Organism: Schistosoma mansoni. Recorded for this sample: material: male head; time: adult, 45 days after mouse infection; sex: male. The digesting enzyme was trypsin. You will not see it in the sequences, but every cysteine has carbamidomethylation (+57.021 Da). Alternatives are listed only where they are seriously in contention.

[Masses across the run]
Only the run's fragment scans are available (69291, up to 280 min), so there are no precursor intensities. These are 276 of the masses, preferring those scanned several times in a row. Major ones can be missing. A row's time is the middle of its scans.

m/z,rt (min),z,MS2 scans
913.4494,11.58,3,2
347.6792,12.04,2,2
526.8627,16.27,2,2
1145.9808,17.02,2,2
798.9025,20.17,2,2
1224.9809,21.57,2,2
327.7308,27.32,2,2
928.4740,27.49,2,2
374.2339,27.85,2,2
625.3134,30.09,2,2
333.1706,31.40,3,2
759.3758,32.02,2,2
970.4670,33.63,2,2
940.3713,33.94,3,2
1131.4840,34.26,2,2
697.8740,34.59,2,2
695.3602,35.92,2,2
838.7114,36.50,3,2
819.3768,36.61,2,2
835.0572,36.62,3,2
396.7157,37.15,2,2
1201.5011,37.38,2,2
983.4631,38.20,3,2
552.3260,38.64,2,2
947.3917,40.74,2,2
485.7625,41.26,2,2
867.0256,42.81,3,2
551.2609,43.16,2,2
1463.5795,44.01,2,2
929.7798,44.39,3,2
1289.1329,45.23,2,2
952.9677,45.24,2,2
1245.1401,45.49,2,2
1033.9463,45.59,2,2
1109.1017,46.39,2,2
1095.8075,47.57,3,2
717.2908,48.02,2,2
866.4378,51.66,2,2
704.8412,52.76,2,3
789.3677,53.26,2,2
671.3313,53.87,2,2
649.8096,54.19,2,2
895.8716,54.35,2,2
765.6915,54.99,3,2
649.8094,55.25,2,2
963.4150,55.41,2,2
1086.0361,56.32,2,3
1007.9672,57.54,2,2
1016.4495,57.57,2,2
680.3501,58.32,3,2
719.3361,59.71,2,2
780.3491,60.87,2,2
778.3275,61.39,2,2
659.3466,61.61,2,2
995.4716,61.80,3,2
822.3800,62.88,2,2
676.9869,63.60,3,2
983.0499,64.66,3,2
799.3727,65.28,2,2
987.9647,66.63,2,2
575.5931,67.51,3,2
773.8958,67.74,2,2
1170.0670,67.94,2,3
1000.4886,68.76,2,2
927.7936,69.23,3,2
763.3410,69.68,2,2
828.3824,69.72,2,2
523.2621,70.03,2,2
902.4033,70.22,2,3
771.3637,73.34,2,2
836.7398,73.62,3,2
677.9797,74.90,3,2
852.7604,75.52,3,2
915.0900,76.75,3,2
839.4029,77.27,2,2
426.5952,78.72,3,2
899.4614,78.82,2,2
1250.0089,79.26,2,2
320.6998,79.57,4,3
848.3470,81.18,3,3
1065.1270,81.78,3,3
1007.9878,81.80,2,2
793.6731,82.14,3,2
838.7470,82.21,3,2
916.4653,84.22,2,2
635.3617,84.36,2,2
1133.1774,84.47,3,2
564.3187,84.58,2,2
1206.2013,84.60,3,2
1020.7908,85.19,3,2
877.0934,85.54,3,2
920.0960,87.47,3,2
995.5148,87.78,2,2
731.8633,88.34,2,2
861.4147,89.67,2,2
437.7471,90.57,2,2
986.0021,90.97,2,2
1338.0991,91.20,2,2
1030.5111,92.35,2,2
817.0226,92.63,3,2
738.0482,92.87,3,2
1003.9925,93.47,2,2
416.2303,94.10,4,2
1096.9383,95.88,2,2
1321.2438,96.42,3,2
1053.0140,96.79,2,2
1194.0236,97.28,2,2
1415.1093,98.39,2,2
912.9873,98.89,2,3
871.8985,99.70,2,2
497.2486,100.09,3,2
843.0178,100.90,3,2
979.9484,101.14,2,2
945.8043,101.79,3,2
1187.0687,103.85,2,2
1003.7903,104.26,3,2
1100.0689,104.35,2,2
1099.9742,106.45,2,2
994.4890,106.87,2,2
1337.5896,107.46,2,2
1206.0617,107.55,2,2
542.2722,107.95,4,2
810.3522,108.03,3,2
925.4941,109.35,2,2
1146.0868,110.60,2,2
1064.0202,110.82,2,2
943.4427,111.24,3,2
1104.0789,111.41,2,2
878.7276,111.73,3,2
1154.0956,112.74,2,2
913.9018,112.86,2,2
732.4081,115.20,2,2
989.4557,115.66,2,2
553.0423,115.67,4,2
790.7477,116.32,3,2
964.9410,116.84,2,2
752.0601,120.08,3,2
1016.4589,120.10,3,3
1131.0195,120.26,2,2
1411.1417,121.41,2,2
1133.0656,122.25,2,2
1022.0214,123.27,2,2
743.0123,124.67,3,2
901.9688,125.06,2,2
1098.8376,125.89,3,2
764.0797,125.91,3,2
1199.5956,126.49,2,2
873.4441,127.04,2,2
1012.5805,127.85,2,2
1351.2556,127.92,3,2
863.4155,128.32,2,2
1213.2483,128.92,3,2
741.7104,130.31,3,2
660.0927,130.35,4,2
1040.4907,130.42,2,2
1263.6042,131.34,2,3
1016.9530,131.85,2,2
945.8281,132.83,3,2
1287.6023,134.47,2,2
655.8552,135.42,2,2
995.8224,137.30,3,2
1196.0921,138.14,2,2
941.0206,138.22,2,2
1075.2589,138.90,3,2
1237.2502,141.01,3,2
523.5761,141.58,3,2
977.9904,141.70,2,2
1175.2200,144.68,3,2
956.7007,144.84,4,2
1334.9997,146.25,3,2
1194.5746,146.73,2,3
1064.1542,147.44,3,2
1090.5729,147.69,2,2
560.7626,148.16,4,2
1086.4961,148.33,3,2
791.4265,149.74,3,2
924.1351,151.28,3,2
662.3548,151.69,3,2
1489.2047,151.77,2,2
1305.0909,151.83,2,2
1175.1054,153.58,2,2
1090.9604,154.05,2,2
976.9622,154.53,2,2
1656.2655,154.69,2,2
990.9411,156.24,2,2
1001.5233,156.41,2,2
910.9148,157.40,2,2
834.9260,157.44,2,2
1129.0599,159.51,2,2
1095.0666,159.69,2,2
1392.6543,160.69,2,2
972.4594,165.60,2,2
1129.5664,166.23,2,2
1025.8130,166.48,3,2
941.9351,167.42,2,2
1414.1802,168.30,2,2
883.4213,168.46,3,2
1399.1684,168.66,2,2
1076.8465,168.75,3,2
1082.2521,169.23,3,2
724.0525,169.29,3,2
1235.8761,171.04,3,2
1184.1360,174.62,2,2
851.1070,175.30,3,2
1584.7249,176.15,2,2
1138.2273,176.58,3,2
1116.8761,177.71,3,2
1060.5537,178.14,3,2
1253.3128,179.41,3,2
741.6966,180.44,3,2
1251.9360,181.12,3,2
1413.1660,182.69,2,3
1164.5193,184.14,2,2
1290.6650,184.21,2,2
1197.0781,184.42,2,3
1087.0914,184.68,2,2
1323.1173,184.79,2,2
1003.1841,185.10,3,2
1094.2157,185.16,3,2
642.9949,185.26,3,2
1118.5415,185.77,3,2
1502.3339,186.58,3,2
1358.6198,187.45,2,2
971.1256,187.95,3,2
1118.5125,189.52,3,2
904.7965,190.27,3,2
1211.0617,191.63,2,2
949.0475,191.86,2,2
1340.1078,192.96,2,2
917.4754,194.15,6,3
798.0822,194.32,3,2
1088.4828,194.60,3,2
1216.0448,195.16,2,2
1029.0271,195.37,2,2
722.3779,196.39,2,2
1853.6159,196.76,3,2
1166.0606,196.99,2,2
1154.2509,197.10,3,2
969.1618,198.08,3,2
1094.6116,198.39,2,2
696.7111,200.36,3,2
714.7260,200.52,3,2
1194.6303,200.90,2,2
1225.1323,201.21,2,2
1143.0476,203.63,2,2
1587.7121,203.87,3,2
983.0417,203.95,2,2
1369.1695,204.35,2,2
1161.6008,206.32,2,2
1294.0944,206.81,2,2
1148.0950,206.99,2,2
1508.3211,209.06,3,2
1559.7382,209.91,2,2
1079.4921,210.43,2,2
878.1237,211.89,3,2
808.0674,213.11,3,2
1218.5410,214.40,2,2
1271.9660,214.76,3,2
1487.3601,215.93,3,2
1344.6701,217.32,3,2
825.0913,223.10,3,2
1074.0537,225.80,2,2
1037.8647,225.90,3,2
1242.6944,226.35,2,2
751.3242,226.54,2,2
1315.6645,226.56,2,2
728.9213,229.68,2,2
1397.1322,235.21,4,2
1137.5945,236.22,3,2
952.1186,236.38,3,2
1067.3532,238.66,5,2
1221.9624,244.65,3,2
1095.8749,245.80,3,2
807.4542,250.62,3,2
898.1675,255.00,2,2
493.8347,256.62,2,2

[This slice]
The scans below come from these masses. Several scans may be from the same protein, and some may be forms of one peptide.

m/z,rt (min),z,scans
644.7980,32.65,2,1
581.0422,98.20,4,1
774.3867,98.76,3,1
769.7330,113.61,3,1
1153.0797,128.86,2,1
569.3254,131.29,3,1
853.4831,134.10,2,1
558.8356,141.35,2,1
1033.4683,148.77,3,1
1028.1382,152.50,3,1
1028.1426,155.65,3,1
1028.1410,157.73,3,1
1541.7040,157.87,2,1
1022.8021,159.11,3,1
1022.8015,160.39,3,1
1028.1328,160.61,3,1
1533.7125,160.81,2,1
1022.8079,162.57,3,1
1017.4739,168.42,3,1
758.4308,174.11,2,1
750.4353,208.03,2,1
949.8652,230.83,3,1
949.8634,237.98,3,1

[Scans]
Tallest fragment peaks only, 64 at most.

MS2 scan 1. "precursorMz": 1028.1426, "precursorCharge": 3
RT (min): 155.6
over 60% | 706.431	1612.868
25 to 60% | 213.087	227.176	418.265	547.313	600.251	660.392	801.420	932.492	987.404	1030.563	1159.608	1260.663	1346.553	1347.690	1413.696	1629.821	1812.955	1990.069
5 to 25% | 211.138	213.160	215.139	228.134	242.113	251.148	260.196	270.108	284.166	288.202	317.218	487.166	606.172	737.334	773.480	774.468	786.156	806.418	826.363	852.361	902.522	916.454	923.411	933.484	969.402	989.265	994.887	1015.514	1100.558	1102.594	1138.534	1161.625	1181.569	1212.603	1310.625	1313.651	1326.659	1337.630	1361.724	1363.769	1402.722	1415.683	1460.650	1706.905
Best hit: M[Oxidation]MSGIHQDAPDFIEM[Oxidation]STEQEILETGIK
How sure: tentative
Other possibilities: MM[Oxidation]SGIHQDAPDFIEM[Oxidation]STEQEILETGIK (tentative)
The site of the modification is ambiguous.
Source protein: ATP synthase subunit beta (A0A3Q0KEM2)
Fragment annotation, assuming the first: {"260.196": "y2", "317.218": "y3", "418.265": "y4", "547.313": "y5", "660.392": "y6", "773.480": "y7", "902.522": "y8", "1030.563": "y9", "1159.608": "y10", "1260.663": "y11", "1347.690": "y12", "987.404": "b9", "600.251": "b11 2+", "1346.553": "b12", "737.334": "b7-CH4SO", "852.361": "b8-CH4SO", "969.402": "b9-H2O"}

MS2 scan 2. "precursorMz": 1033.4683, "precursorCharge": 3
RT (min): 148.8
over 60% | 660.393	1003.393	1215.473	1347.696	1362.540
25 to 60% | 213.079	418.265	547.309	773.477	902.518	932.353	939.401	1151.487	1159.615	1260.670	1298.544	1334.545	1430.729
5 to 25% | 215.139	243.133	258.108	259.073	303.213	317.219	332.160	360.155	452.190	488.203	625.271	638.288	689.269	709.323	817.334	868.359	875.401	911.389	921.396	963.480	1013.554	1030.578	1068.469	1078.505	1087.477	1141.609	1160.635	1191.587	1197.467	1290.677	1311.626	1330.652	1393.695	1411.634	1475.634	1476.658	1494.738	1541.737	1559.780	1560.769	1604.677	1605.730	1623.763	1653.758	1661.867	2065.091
Best hit: MM[Dioxidation]SGIHQDAPDFIEM[Oxidation]STEQEILETGIK
How sure: tentative
Other possibilities: M[Dioxidation]MSGIHQDAPDFIEM[Oxidation]STEQEILETGIK (speculative)
The site of the modification is ambiguous.
Source protein: ATP synthase subunit beta (A0A3Q0KEM2)
Fragment annotation, assuming the first: {"317.219": "y3", "418.265": "y4", "547.309": "y5", "660.393": "y6", "773.477": "y7", "902.518": "y8", "1030.578": "y9", "1159.615": "y10", "1260.670": "y11", "1347.696": "y12", "1494.738": "y13", "1623.763": "y14", "1330.652": "y23 2+", "689.269": "b6", "817.334": "b7", "932.353": "b8", "1003.393": "b9", "1215.473": "b11", "1362.540": "b12", "1475.634": "b13", "1604.677": "b14", "1476.658": "b26 2+", "1013.554": "y9-NH3", "1141.609": "y10-H2O", "1430.729": "y13-CH4SO", "1559.780": "y14-CH4SO", "1197.467": "b11-H2O", "1334.545": "a12", "215.139": "int. IE-CO", "243.133": "int. IE", "258.108": "int. EQ", "360.155": "int. PDF", "452.190": "int. HQDA"}

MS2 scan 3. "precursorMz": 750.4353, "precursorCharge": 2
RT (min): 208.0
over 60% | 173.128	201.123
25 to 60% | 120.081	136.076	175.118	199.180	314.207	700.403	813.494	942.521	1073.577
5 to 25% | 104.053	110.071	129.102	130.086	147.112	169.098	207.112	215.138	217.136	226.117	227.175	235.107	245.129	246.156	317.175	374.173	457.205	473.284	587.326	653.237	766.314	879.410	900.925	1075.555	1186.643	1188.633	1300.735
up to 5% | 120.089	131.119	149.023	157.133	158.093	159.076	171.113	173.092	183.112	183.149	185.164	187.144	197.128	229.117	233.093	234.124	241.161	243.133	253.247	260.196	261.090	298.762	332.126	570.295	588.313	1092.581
Best hit: unknown

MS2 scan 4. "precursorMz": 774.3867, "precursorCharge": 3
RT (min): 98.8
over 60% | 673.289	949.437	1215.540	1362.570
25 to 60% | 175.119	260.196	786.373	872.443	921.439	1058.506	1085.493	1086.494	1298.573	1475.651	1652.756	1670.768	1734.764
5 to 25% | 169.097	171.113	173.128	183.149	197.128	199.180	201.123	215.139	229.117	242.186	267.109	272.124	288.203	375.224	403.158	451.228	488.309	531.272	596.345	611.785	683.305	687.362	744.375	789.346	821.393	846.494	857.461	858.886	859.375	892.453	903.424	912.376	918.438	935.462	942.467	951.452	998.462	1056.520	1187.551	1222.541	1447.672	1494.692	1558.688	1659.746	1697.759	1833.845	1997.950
Best hit: TREGNDLYHEM[Oxidation]ITTGVIDLK
How sure: firm
Source protein: ATP synthase subunit beta (A0A3Q0KEM2)
Fragment annotation: {"260.196": "y2", "375.224": "y3", "488.309": "y4", "846.494": "y8", "673.289": "b6", "786.373": "b7", "949.437": "b8", "1086.494": "b9", "1215.540": "b10", "1362.570": "b11", "1475.651": "b12", "1734.764": "b15", "1833.845": "b16", "242.186": "y2-H2O", "1298.573": "b11-CH4SO", "1558.688": "b13-H2O", "1659.746": "b14-H2O", "1670.768": "b15-CH4SO", "858.886": "b15-H2O 2+", "859.375": "b15-NH3 2+", "1997.950": "b18-CH4SO", "921.439": "a8", "1058.506": "a9", "197.128": "int. IT-H2O", "201.123": "int. DL-CO", "215.139": "int. IT", "229.117": "int. DL", "267.109": "int. HE"}

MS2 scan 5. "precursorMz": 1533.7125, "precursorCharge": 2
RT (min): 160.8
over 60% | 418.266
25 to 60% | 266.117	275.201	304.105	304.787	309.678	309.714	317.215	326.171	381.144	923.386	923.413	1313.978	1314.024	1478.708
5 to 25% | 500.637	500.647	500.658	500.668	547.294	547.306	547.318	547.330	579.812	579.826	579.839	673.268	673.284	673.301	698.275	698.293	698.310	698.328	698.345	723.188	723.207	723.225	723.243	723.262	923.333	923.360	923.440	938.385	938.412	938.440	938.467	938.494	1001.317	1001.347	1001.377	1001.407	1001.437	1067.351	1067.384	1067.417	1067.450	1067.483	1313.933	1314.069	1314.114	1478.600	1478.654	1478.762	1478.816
Best hit: M[Oxidation]MSGIHQDAPDFIEMSTEQEILETGIK
How sure: tentative
Other possibilities: MM[Oxidation]SGIHQDAPDFIEMSTEQEILETGIK (speculative)
The site of the modification is ambiguous.
Source protein: ATP synthase subunit beta (A0A3Q0KEM2), if the peptide is right
Fragment annotation, assuming the first: {"317.215": "y3", "418.266": "y4", "547.306": "y5", "1478.762": "y13", "673.284": "b6", "1314.114": "y23-NH3 2+", "1067.417": "b10-NH3"}

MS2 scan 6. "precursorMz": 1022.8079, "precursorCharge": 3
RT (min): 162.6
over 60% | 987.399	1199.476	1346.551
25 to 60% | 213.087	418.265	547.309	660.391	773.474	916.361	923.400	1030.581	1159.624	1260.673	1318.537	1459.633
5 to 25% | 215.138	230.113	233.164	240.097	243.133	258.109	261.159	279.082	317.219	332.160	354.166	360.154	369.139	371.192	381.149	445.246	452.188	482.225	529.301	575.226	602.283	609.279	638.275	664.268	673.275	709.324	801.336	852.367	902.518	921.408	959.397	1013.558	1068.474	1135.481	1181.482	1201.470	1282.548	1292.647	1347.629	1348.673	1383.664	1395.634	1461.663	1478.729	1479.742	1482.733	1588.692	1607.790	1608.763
Best hit: M[Oxidation]MSGIHQDAPDFIEMSTEQEILETGIK
How sure: tentative
Other possibilities: MM[Oxidation]SGIHQDAPDFIEMSTEQEILETGIK (tentative)
The site of the modification is ambiguous.
Source protein: ATP synthase subunit beta (A0A3Q0KEM2)
Fragment annotation, assuming the first: {"317.219": "y3", "418.265": "y4", "547.309": "y5", "660.391": "y6", "773.474": "y7", "902.518": "y8", "1030.581": "y9", "1159.624": "y10", "1260.673": "y11", "1478.729": "y13", "1607.790": "y14", "279.082": "b2", "673.275": "b6", "801.336": "b7", "916.361": "b8", "987.399": "b9", "1199.476": "b11", "1346.551": "b12", "1459.633": "b13", "1588.692": "b14", "529.301": "y5-H2O", "1013.558": "y9-NH3", "609.279": "b6-CH4SO", "852.367": "b8-CH4SO", "923.400": "b9-CH4SO", "1135.481": "b11-CH4SO", "1181.482": "b11-H2O", "1282.548": "b12-CH4SO", "1395.634": "b13-CH4SO", "213.087": "int. PD", "215.138": "int. IE-CO", "230.113": "int. EQ-CO", "233.164": "int. FI-CO", "240.097": "int. EQ-H2O", "243.133": "int. IE", "258.109": "int. EQ", "261.159": "int. FI", "360.154": "int. PDF", "371.192": "int. QEI", "381.149": "int. HQD", "452.188": "int. HQDA", "602.283": "int. PDFIE", "1479.742": "y13 M+1"}

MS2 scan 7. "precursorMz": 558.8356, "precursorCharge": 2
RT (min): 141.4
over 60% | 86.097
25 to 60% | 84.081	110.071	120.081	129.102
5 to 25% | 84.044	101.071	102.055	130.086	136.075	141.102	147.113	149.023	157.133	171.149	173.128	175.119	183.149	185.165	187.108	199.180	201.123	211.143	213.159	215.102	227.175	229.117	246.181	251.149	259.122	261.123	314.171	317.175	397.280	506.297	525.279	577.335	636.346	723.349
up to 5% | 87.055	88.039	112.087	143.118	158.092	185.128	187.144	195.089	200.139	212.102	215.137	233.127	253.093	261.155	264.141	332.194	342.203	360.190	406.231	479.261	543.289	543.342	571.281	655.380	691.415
Best hit: VVDLLAPYVK
How sure: firm
Source protein: ATP synthase subunit beta (A0A3Q0KEM2)
Fragment annotation: {"147.113": "y1", "246.181": "y2", "506.297": "y4", "577.335": "y5", "314.171": "b3", "129.102": "y1-H2O", "130.086": "y1-NH3", "171.149": "a2", "342.203": "int. DLL", "360.190": "int. PYV", "84.081": "immonium K-NH3", "86.097": "immonium L/I", "88.039": "immonium D", "136.075": "immonium Y"}

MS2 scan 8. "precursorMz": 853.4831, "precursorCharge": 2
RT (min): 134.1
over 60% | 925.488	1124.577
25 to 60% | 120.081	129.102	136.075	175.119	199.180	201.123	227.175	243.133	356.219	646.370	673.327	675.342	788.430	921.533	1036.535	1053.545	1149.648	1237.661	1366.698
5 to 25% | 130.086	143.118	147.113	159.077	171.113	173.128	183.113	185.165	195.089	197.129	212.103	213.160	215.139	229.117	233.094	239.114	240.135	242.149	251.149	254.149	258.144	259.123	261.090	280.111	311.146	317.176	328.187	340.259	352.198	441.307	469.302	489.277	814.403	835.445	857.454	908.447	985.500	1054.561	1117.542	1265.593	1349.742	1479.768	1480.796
Best hit: LILEIAQHLGENTVR
How sure: firm
Source protein: ATP synthase subunit beta (A0A3Q0KEM2)
Fragment annotation: {"175.119": "y1", "489.277": "y4", "675.342": "y6", "788.430": "y7", "925.488": "y8", "1053.545": "y9", "1124.577": "y10", "1237.661": "y11", "1366.698": "y12", "227.175": "b2", "340.259": "b3", "469.302": "b4", "199.180": "a2", "441.307": "a4", "143.118": "int. LG-CO", "171.113": "int. LG", "173.128": "int. TV-CO", "183.113": "int. TV-H2O", "201.123": "int. TV", "215.139": "int. LE-CO", "243.133": "int. LE", "251.149": "int. HL", "356.219": "int. ILE"}

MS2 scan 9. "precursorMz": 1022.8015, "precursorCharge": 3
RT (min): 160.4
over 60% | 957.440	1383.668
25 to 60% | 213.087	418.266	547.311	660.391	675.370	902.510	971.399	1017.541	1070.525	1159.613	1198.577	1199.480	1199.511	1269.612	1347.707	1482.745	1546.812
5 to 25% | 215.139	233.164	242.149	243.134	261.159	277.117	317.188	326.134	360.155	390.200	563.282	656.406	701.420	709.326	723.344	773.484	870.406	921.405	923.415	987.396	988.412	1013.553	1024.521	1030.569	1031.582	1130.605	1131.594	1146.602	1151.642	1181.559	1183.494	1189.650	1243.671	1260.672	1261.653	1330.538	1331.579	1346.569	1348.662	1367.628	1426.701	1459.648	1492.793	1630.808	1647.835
Best hit: MM[Oxidation]SGIHQDAPDFIEMSTEQEILETGIK
How sure: tentative
Other possibilities: M[Oxidation]MSGIHQDAPDFIEMSTEQEILETGIK (speculative); MMSGIHQDAPDFIEM[Oxidation]STEQEILETGIK (speculative)
The site of the modification is ambiguous.
Source protein: ATP synthase subunit beta (A0A3Q0KEM2)
Fragment annotation, assuming the first: {"418.266": "y4", "547.311": "y5", "660.391": "y6", "773.484": "y7", "902.510": "y8", "1030.569": "y9", "1159.613": "y10", "1260.672": "y11", "1347.707": "y12", "987.396": "b9", "1199.480": "b11", "1346.569": "b12", "1459.648": "b13", "1013.553": "y9-NH3", "360.155": "int. PDF", "390.200": "int. FIE"}

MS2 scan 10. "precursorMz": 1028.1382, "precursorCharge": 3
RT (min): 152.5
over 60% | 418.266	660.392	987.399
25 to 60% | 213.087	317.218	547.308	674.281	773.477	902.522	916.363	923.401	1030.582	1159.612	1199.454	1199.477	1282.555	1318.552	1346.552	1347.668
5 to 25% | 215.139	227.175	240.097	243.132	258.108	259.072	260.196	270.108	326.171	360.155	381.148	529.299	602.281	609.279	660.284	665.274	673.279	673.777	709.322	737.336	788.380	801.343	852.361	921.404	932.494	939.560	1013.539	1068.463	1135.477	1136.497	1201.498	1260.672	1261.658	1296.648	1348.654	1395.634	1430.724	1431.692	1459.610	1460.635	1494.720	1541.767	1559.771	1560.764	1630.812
Best hit: M[Oxidation]MSGIHQDAPDFIEM[Oxidation]STEQEILETGIK
How sure: tentative
Other possibilities: MM[Oxidation]SGIHQDAPDFIEM[Oxidation]STEQEILETGIK (tentative)
The site of the modification is ambiguous.
Source protein: ATP synthase subunit beta (A0A3Q0KEM2)
Fragment annotation, assuming the first: {"260.196": "y2", "317.218": "y3", "418.266": "y4", "547.308": "y5", "660.392": "y6", "773.477": "y7", "902.522": "y8", "1030.582": "y9", "1159.612": "y10", "1260.672": "y11", "1494.720": "y13", "673.279": "b6", "801.343": "b7", "916.363": "b8", "987.399": "b9", "1199.477": "b11", "1346.552": "b12", "673.777": "b12 2+", "1459.610": "b13", "529.299": "y5-H2O", "1013.539": "y9-NH3", "1559.771": "y14-CH4SO", "609.279": "b6-CH4SO", "737.336": "b7-CH4SO", "852.361": "b8-CH4SO", "923.401": "b9-CH4SO", "1135.477": "b11-CH4SO", "1282.555": "b12-CH4SO", "665.274": "b12-NH3 2+", "1395.634": "b13-CH4SO", "1318.552": "a12", "213.087": "int. PD", "215.139": "int. IE-CO", "227.175": "int. IL", "240.097": "int. EQ-H2O", "243.132": "int. IE", "258.108": "int. EQ", "360.155": "int. PDF", "381.148": "int. HQD", "602.281": "int. PDFIE", "674.281": "b12 2+ M+1", "1560.764": "y14-CH4SO M+1"}

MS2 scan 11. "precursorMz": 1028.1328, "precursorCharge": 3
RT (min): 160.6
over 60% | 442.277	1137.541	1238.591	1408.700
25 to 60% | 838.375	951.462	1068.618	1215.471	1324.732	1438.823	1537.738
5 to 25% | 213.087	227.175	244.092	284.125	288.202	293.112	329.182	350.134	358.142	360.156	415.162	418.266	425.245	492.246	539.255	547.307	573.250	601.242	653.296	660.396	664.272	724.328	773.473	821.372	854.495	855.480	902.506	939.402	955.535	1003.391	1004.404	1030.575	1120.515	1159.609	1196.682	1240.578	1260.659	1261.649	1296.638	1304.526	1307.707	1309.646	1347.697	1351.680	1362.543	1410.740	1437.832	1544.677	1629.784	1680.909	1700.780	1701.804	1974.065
Best hit: M[Oxidation]M[Oxidation]SGIHQDAPDFIEMSTEQEILETGIK
How sure: good
Source protein: ATP synthase subunit beta (A0A3Q0KEM2)
Fragment annotation: {"418.266": "y4", "547.307": "y5", "660.396": "y6", "773.473": "y7", "902.506": "y8", "1030.575": "y9", "1159.609": "y10", "1260.659": "y11", "1347.697": "y12", "1003.391": "b9", "1215.471": "b11", "1362.543": "b12", "939.402": "b9-CH4SO"}

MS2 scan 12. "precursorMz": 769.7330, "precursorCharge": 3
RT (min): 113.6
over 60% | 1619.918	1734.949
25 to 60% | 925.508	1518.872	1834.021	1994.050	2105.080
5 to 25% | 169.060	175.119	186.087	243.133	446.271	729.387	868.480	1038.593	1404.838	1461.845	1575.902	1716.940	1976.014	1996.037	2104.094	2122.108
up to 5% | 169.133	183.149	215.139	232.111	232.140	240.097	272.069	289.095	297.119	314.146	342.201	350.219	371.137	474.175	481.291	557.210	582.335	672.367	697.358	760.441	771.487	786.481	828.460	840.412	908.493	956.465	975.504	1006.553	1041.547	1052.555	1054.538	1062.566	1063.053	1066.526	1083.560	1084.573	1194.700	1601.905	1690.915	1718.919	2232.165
Best hit: GQQCVDTGGPIRIPVGPETLGR
How sure: firm
Source protein: ATP synthase subunit beta (A0A3Q0KEM2)
Fragment annotation: {"175.119": "y1", "232.140": "y2", "446.271": "y4", "672.367": "y6", "729.387": "y7", "828.460": "y8", "925.508": "y9", "1038.593": "y10", "1194.700": "y11", "1404.838": "y13", "1461.845": "y14", "1518.872": "y15", "1619.918": "y16", "1734.949": "y17", "1834.021": "y18", "1994.050": "y19", "2122.108": "y20", "186.087": "b2", "314.146": "b3", "474.175": "b4", "1601.905": "y16-H2O", "1716.940": "y17-H2O", "2104.094": "y20-H2O", "2105.080": "y20-NH3", "1052.555": "y20-H2O 2+", "2232.165": "y21-H2O", "169.060": "b2-NH3", "297.119": "b3-NH3", "215.139": "int. TL", "289.095": "int. QC"}

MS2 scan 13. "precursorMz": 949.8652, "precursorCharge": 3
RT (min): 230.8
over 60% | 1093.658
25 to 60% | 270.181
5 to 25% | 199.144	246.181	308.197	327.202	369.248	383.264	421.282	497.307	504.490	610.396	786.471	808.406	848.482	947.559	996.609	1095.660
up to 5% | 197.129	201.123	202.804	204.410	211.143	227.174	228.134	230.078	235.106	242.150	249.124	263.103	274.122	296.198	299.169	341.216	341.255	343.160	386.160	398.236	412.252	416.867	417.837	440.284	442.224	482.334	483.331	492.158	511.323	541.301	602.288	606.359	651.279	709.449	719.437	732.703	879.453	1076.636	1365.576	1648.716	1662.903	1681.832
Best hit: VVAVIGAVVDVQFDDNLPPILNALEVK
How sure: good
Source protein: ATP synthase subunit beta (A0A3Q0KEM2)
Fragment annotation: {"246.181": "y2", "786.471": "y7", "996.609": "y9", "1093.658": "y10", "199.144": "b2", "270.181": "b3", "369.248": "b4", "482.334": "b5", "610.396": "b7", "1076.636": "y10-NH3", "341.255": "a4", "211.143": "int. LP", "227.174": "int. IL", "228.134": "int. VQ", "230.078": "int. DN", "235.106": "int. FD-CO", "242.150": "int. IGA", "263.103": "int. FD", "299.169": "int. LNA", "308.197": "int. LPP", "327.202": "int. GAVV", "341.216": "int. ILN", "343.160": "int. DVQ", "383.264": "int. VAVI", "412.252": "int. ILNA", "421.282": "int. LPPI", "606.359": "int. PPILNA"}

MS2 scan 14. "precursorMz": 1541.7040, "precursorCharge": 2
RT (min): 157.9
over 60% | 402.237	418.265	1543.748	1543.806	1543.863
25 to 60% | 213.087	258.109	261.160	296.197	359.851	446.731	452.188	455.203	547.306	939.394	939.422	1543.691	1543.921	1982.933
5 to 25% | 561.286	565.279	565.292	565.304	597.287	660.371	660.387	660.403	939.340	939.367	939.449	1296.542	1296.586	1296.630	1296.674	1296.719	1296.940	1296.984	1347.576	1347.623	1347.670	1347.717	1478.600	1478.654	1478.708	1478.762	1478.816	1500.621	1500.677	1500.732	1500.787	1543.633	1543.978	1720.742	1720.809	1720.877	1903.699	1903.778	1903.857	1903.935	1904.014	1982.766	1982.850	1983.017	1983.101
The same neutral mass as scan 11, in a different charge state, but 3 min earlier. Recurring here: that scan's y4, y5, y6 and y12.
Best hit: M[Oxidation]M[Oxidation]SGIHQDAPDFIEMSTEQEILETGIK
How sure: tentative
Other possibilities: M[Oxidation]MSGIHQDAPDFIEM[Oxidation]STEQEILETGIK (speculative)
The site of the modification is ambiguous.
Source protein: ATP synthase subunit beta (A0A3Q0KEM2)
Fragment annotation, assuming the first: {"418.265": "y4", "547.306": "y5", "660.387": "y6", "1347.717": "y12", "1478.762": "y13", "1720.877": "y15", "1982.933": "y17", "939.394": "b9-CH4SO"}

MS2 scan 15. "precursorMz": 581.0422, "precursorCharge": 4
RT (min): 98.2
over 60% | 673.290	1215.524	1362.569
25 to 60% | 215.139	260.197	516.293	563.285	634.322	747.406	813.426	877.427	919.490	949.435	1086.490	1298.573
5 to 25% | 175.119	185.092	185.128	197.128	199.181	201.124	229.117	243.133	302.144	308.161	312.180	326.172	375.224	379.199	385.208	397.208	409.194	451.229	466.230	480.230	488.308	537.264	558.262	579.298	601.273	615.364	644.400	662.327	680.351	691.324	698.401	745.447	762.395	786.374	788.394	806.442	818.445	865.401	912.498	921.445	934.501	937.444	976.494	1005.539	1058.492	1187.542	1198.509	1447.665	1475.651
Same neutral mass as scan 4, in a different charge state. Recurring here: that scan's b8, b9, b10, b11, b12, y2, y3 and y4.
Best hit: TREGNDLYHEM[Oxidation]ITTGVIDLK
How sure: firm
Source protein: ATP synthase subunit beta (A0A3Q0KEM2)
Fragment annotation: {"260.197": "y2", "375.224": "y3", "488.308": "y4", "644.400": "y6", "745.447": "y7", "558.262": "b5", "673.290": "b6", "786.374": "b7", "949.435": "b8", "1086.490": "b9", "1215.524": "b10", "1362.569": "b11", "1475.651": "b12", "1198.509": "b10-NH3", "1298.573": "b11-CH4SO", "921.445": "a8", "1187.542": "a10", "1447.665": "a12", "385.208": "int. GVID"}

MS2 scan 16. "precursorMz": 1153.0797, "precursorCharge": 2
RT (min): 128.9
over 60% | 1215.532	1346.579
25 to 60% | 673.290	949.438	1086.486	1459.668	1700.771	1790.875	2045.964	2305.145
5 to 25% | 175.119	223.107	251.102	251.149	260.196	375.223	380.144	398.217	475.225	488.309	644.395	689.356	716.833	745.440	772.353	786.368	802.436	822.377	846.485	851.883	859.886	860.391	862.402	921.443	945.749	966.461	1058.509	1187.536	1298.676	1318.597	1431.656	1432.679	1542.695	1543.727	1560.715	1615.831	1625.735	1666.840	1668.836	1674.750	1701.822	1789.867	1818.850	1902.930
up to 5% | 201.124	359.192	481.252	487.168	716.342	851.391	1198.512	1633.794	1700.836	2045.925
Against scan 4, this peptide measures about 15.99 Da lighter. Shared peaks include that scan's b7, b8, b9, b10, y2, y3, y4 and y8. Moved by the same mass: scan 4's b11 to 1346.579, b12 to 1459.668.
Best hit: TREGNDLYHEMITTGVIDLK
How sure: firm
Source protein: ATP synthase subunit beta (A0A3Q0KEM2)
Fragment annotation: {"260.196": "y2", "375.223": "y3", "488.309": "y4", "644.395": "y6", "745.440": "y7", "846.485": "y8", "673.290": "b6", "786.368": "b7", "949.438": "b8", "1086.486": "b9", "1215.532": "b10", "1346.579": "b11", "1459.668": "b12", "1560.715": "b13", "859.886": "b15 2+", "2045.964": "b18", "1615.831": "y14-NH3", "1198.512": "b10-NH3", "1542.695": "b13-H2O", "772.353": "b13-NH3 2+", "822.377": "b14-H2O 2+", "1700.771": "b15-H2O", "851.391": "b15-NH3 2+", "921.443": "a8", "1187.536": "a10", "2305.145": "precursor", "359.192": "int. TTGV"}

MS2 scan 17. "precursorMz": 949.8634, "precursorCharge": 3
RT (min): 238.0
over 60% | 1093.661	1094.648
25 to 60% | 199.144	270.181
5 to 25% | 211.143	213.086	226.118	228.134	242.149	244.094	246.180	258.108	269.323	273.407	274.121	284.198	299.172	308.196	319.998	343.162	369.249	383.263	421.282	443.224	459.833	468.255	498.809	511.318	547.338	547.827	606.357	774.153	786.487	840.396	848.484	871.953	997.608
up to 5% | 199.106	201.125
Same precursor as scan 13, but 7 min later. Recurring here: scan 13's b2, b3, b4, y2 and y10.
Best hit: VVAVIGAVVDVQFDDNLPPILNALEVK
How sure: good
Source protein: ATP synthase subunit beta (A0A3Q0KEM2)
Fragment annotation: {"246.180": "y2", "498.809": "y9 2+", "1093.661": "y10", "547.338": "y10 2+", "199.144": "b2", "270.181": "b3", "369.249": "b4", "211.143": "int. LP", "228.134": "int. VQ", "242.149": "int. IGA", "284.198": "int. AVI", "299.172": "int. LNA", "308.196": "int. LPP", "343.162": "int. DVQ", "383.263": "int. VAVI", "421.282": "int. LPPI", "606.357": "int. PPILNA"}

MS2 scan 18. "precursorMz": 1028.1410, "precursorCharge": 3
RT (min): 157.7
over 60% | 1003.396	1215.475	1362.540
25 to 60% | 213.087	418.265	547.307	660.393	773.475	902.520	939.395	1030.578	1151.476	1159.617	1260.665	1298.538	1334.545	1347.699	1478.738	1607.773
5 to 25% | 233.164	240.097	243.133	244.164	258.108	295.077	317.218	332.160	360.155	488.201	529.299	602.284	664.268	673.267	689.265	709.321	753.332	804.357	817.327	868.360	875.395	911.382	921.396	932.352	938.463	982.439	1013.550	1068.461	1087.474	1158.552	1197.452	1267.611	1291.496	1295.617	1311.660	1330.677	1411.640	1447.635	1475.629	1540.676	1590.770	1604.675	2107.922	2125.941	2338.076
The same precursor as scan 11, but 3 min earlier. The peaks in common include scan 11's y5, y6, y7, y8, y9, y10, y11 and y12.
Best hit: M[Oxidation]M[Oxidation]SGIHQDAPDFIEMSTEQEILETGIK
How sure: firm
Source protein: ATP synthase subunit beta (A0A3Q0KEM2)
Fragment annotation: {"317.218": "y3", "418.265": "y4", "547.307": "y5", "660.393": "y6", "773.475": "y7", "902.520": "y8", "1030.578": "y9", "1159.617": "y10", "1260.665": "y11", "1347.699": "y12", "1478.738": "y13", "1607.773": "y14", "295.077": "b2", "817.327": "b7", "932.352": "b8", "1003.396": "b9", "1215.475": "b11", "1362.540": "b12", "1475.629": "b13", "1604.675": "b14", "868.360": "b15 2+", "529.299": "y5-H2O", "1013.550": "y9-NH3", "1330.677": "y12-NH3", "753.332": "b7-CH4SO", "939.395": "b9-CH4SO", "1151.476": "b11-CH4SO", "1298.538": "b12-CH4SO", "673.267": "b12-NH3 2+", "1540.676": "b14-CH4SO", "1334.545": "a12", "1447.635": "a13", "213.087": "int. PD", "240.097": "int. EQ-H2O", "243.133": "int. IE", "258.108": "int. EQ", "360.155": "int. PDF", "488.201": "int. TEQE", "602.284": "int. PDFIE"}

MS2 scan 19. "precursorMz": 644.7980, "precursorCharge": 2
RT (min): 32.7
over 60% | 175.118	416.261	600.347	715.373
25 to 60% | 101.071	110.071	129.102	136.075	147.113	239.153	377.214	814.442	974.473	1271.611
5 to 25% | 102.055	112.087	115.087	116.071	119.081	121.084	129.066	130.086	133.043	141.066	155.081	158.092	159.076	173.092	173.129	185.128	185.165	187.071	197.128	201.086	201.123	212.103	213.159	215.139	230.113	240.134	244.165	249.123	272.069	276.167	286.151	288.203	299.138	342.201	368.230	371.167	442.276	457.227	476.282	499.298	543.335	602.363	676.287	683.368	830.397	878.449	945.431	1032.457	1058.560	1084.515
Best hit: GQ[Deamidated]QCVDTGGPIR
How sure: firm
Source protein: ATP synthase subunit beta (A0A3Q0KEM2)
Fragment annotation: {"175.118": "y1", "288.203": "y2", "442.276": "y4", "499.298": "y5", "600.347": "y6", "715.373": "y7", "814.442": "y8", "974.473": "y9", "187.071": "b2", "158.092": "y1-NH3", "368.230": "y3-NH3", "1084.515": "y10-H2O", "159.076": "a2", "212.103": "int. GGP", "101.071": "immonium Q", "112.087": "immonium R-NH3", "133.043": "immonium C(cam)"}

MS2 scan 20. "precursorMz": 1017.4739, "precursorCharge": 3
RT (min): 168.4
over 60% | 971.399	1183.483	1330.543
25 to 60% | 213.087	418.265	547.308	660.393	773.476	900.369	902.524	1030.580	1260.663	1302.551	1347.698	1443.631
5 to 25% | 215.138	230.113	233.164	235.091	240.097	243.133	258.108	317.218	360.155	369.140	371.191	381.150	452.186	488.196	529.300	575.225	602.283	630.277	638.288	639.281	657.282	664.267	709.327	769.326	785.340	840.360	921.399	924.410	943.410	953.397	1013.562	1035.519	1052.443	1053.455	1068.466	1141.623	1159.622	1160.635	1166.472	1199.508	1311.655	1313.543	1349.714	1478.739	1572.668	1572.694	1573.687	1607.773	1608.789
Relative to scan 11, this peptide measures about 31.98 Da lighter. Recurring here: that scan's y5, y6, y7, y8, y9, y10, y11 and y12. Moved by the same mass: that scan's b9 to 971.399, b11 to 1183.483, b12 to 1330.543.
Best hit: MMSGIHQDAPDFIEMSTEQEILETGIK
How sure: firm
Source protein: ATP synthase subunit beta (A0A3Q0KEM2)
Fragment annotation: {"317.218": "y3", "418.265": "y4", "547.308": "y5", "660.393": "y6", "773.476": "y7", "902.524": "y8", "1030.580": "y9", "1159.622": "y10", "1260.663": "y11", "1347.698": "y12", "1478.739": "y13", "1607.773": "y14", "657.282": "b6", "785.340": "b7", "900.369": "b8", "971.399": "b9", "1068.466": "b10", "1183.483": "b11", "1330.543": "b12", "1443.631": "b13", "1572.694": "b14", "529.300": "y5-H2O", "1013.562": "y9-NH3", "1141.623": "y10-H2O", "639.281": "b6-H2O", "953.397": "b9-H2O", "1166.472": "b11-NH3", "1313.543": "b12-NH3", "235.091": "a2", "943.410": "a9", "1302.551": "a12", "213.087": "int. PD", "215.138": "int. IE-CO", "230.113": "int. EQ-CO", "240.097": "int. EQ-H2O", "243.133": "int. IE", "258.108": "int. EQ", "360.155": "int. PDF", "371.191": "int. QEI", "381.150": "int. HQD", "452.186": "int. HQDA", "488.196": "int. TEQE", "602.283": "int. PDFIE", "1160.635": "y10 M+1", "1608.789": "y14 M+1"}

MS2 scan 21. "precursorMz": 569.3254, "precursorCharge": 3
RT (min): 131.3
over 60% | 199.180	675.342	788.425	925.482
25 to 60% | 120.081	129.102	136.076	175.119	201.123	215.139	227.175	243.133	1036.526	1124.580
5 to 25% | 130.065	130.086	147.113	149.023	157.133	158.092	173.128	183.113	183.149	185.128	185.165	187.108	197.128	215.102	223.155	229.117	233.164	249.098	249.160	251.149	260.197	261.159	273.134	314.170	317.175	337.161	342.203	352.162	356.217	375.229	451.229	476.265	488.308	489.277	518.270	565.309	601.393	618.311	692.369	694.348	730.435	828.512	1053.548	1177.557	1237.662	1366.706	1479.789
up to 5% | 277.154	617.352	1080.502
The same neutral mass as scan 8, at another charge, but 3 min earlier. Recurring here: that scan's y4, y6, y7, y8, y9, y10, y11 and y12.
Best hit: LILEIAQHLGENTVR
How sure: firm
Source protein: ATP synthase subunit beta (A0A3Q0KEM2)
Fragment annotation: {"175.119": "y1", "489.277": "y4", "675.342": "y6", "788.425": "y7", "925.482": "y8", "1053.548": "y9", "1124.580": "y10", "1237.662": "y11", "1366.706": "y12", "1479.789": "y13", "227.175": "b2", "158.092": "y1-NH3", "518.270": "y9-H2O 2+", "199.180": "a2", "157.133": "int. IA-CO", "173.128": "int. TV-CO", "183.113": "int. TV-H2O", "185.128": "int. IA", "201.123": "int. TV", "215.139": "int. LE-CO", "223.155": "int. HL-CO", "243.133": "int. LE", "251.149": "int. HL", "314.170": "int. EIA", "337.161": "int. AQH", "356.217": "int. ILE"}

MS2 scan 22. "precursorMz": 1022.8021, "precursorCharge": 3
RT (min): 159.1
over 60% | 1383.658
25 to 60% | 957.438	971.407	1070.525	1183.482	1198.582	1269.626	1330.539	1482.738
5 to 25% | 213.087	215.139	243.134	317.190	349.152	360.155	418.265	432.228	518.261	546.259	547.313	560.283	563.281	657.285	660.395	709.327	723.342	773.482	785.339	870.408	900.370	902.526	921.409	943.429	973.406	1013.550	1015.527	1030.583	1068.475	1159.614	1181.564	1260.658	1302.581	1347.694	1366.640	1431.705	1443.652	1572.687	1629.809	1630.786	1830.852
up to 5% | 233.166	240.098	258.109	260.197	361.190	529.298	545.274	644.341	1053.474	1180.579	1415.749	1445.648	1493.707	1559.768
Against scan 11, this peptide measures about 15.99 Da lighter. Recurring here: that scan's y5, y6, y7, y8, y9, y10, y11 and y12.
Best hit: MMSGIHQDAPDFIEM[Oxidation]STEQEILETGIK
How sure: good
Source protein: ATP synthase subunit beta (A0A3Q0KEM2)
Fragment annotation: {"260.197": "y2", "418.265": "y4", "547.313": "y5", "660.395": "y6", "773.482": "y7", "902.526": "y8", "1030.583": "y9", "1159.614": "y10", "1260.658": "y11", "1347.694": "y12", "657.285": "b6", "785.339": "b7", "900.370": "b8", "971.407": "b9", "1068.475": "b10", "1183.482": "b11", "1330.539": "b12", "1443.652": "b13", "1572.687": "b14", "529.298": "y5-H2O", "1013.550": "y9-NH3", "360.155": "int. PDF"}
Further peaks fit a co-eluting peptide: TLSNFVNAQLSFYQDAAR (2+), giving b2 215.139, b5 563.281, y6 723.342, y7 870.408, y8 957.438, y9 1070.525, y10 1198.582, y11 1269.626, y12 1383.658, y13 1482.738, y14 1629.809

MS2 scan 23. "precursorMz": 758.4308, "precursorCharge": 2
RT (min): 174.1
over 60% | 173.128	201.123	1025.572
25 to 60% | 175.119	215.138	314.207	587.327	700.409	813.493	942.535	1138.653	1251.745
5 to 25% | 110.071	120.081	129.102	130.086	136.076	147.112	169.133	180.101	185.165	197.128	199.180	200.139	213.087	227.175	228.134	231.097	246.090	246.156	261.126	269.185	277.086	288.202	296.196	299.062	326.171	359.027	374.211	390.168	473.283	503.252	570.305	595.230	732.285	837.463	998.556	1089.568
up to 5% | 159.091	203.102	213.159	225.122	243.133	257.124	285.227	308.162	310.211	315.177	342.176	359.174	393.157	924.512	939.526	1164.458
Best hit: unidentified

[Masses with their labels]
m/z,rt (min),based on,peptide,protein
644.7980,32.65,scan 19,GQ[Deamidated]QCVDTGGPIR,ATP synthase subunit beta (A0A3Q0KEM2)
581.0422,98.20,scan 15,TREGNDLYHEM[Oxidation]ITTGVIDLK,ATP synthase subunit beta (A0A3Q0KEM2)
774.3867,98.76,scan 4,TREGNDLYHEM[Oxidation]ITTGVIDLK,ATP synthase subunit beta (A0A3Q0KEM2)
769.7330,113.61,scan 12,GQQCVDTGGPIRIPVGPETLGR,ATP synthase subunit beta (A0A3Q0KEM2)
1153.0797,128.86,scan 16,TREGNDLYHEMITTGVIDLK,ATP synthase subunit beta (A0A3Q0KEM2)
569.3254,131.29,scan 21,LILEIAQHLGENTVR,ATP synthase subunit beta (A0A3Q0KEM2)
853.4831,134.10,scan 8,LILEIAQHLGENTVR,ATP synthase subunit beta (A0A3Q0KEM2)
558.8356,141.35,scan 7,VVDLLAPYVK,ATP synthase subunit beta (A0A3Q0KEM2)
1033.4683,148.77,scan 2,MM[Dioxidation]SGIHQDAPDFIEM[Oxidation]STEQEILETGIK (site uncertain),ATP synthase subunit beta (A0A3Q0KEM2)
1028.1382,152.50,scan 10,M[Oxidation]MSGIHQDAPDFIEM[Oxidation]STEQEILETGIK (site uncertain),ATP synthase subunit beta (A0A3Q0KEM2)
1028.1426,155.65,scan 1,M[Oxidation]MSGIHQDAPDFIEM[Oxidation]STEQEILETGIK (site uncertain),ATP synthase subunit beta (A0A3Q0KEM2)
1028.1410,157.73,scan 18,M[Oxidation]M[Oxidation]SGIHQDAPDFIEMSTEQEILETGIK,ATP synthase subunit beta (A0A3Q0KEM2)
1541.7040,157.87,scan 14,M[Oxidation]M[Oxidation]SGIHQDAPDFIEMSTEQEILETGIK (site uncertain),ATP synthase subunit beta (A0A3Q0KEM2)
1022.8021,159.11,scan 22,MMSGIHQDAPDFIEM[Oxidation]STEQEILETGIK,ATP synthase subunit beta (A0A3Q0KEM2)
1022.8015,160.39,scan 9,MM[Oxidation]SGIHQDAPDFIEMSTEQEILETGIK (site uncertain),ATP synthase subunit beta (A0A3Q0KEM2)
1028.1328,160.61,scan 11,M[Oxidation]M[Oxidation]SGIHQDAPDFIEMSTEQEILETGIK,ATP synthase subunit beta (A0A3Q0KEM2)
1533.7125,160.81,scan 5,M[Oxidation]MSGIHQDAPDFIEMSTEQEILETGIK (uncertain),"ATP synthase subunit beta (A0A3Q0KEM2), if the peptide is right"
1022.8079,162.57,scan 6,M[Oxidation]MSGIHQDAPDFIEMSTEQEILETGIK (site uncertain),ATP synthase subunit beta (A0A3Q0KEM2)
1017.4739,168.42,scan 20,MMSGIHQDAPDFIEMSTEQEILETGIK,ATP synthase subunit beta (A0A3Q0KEM2)
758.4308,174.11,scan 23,unassigned,-
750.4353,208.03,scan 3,unassigned,-
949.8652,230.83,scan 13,VVAVIGAVVDVQFDDNLPPILNALEVK,ATP synthase subunit beta (A0A3Q0KEM2)
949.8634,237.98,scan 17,VVAVIGAVVDVQFDDNLPPILNALEVK,ATP synthase subunit beta (A0A3Q0KEM2)

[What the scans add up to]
- Scans 1, 2, 4, 6, 7, 8, 9, 10, 11, 12, 13, 14, 15, 16, 17, 18, 19, 20, 21 and 22: 7 peptides of ATP synthase subunit beta (A0A3Q0KEM2). These scans cover residues 52-78, 84-98, 111-132, 151-187 and 229-248 of its 517 residues. Scan 5 may belong here too.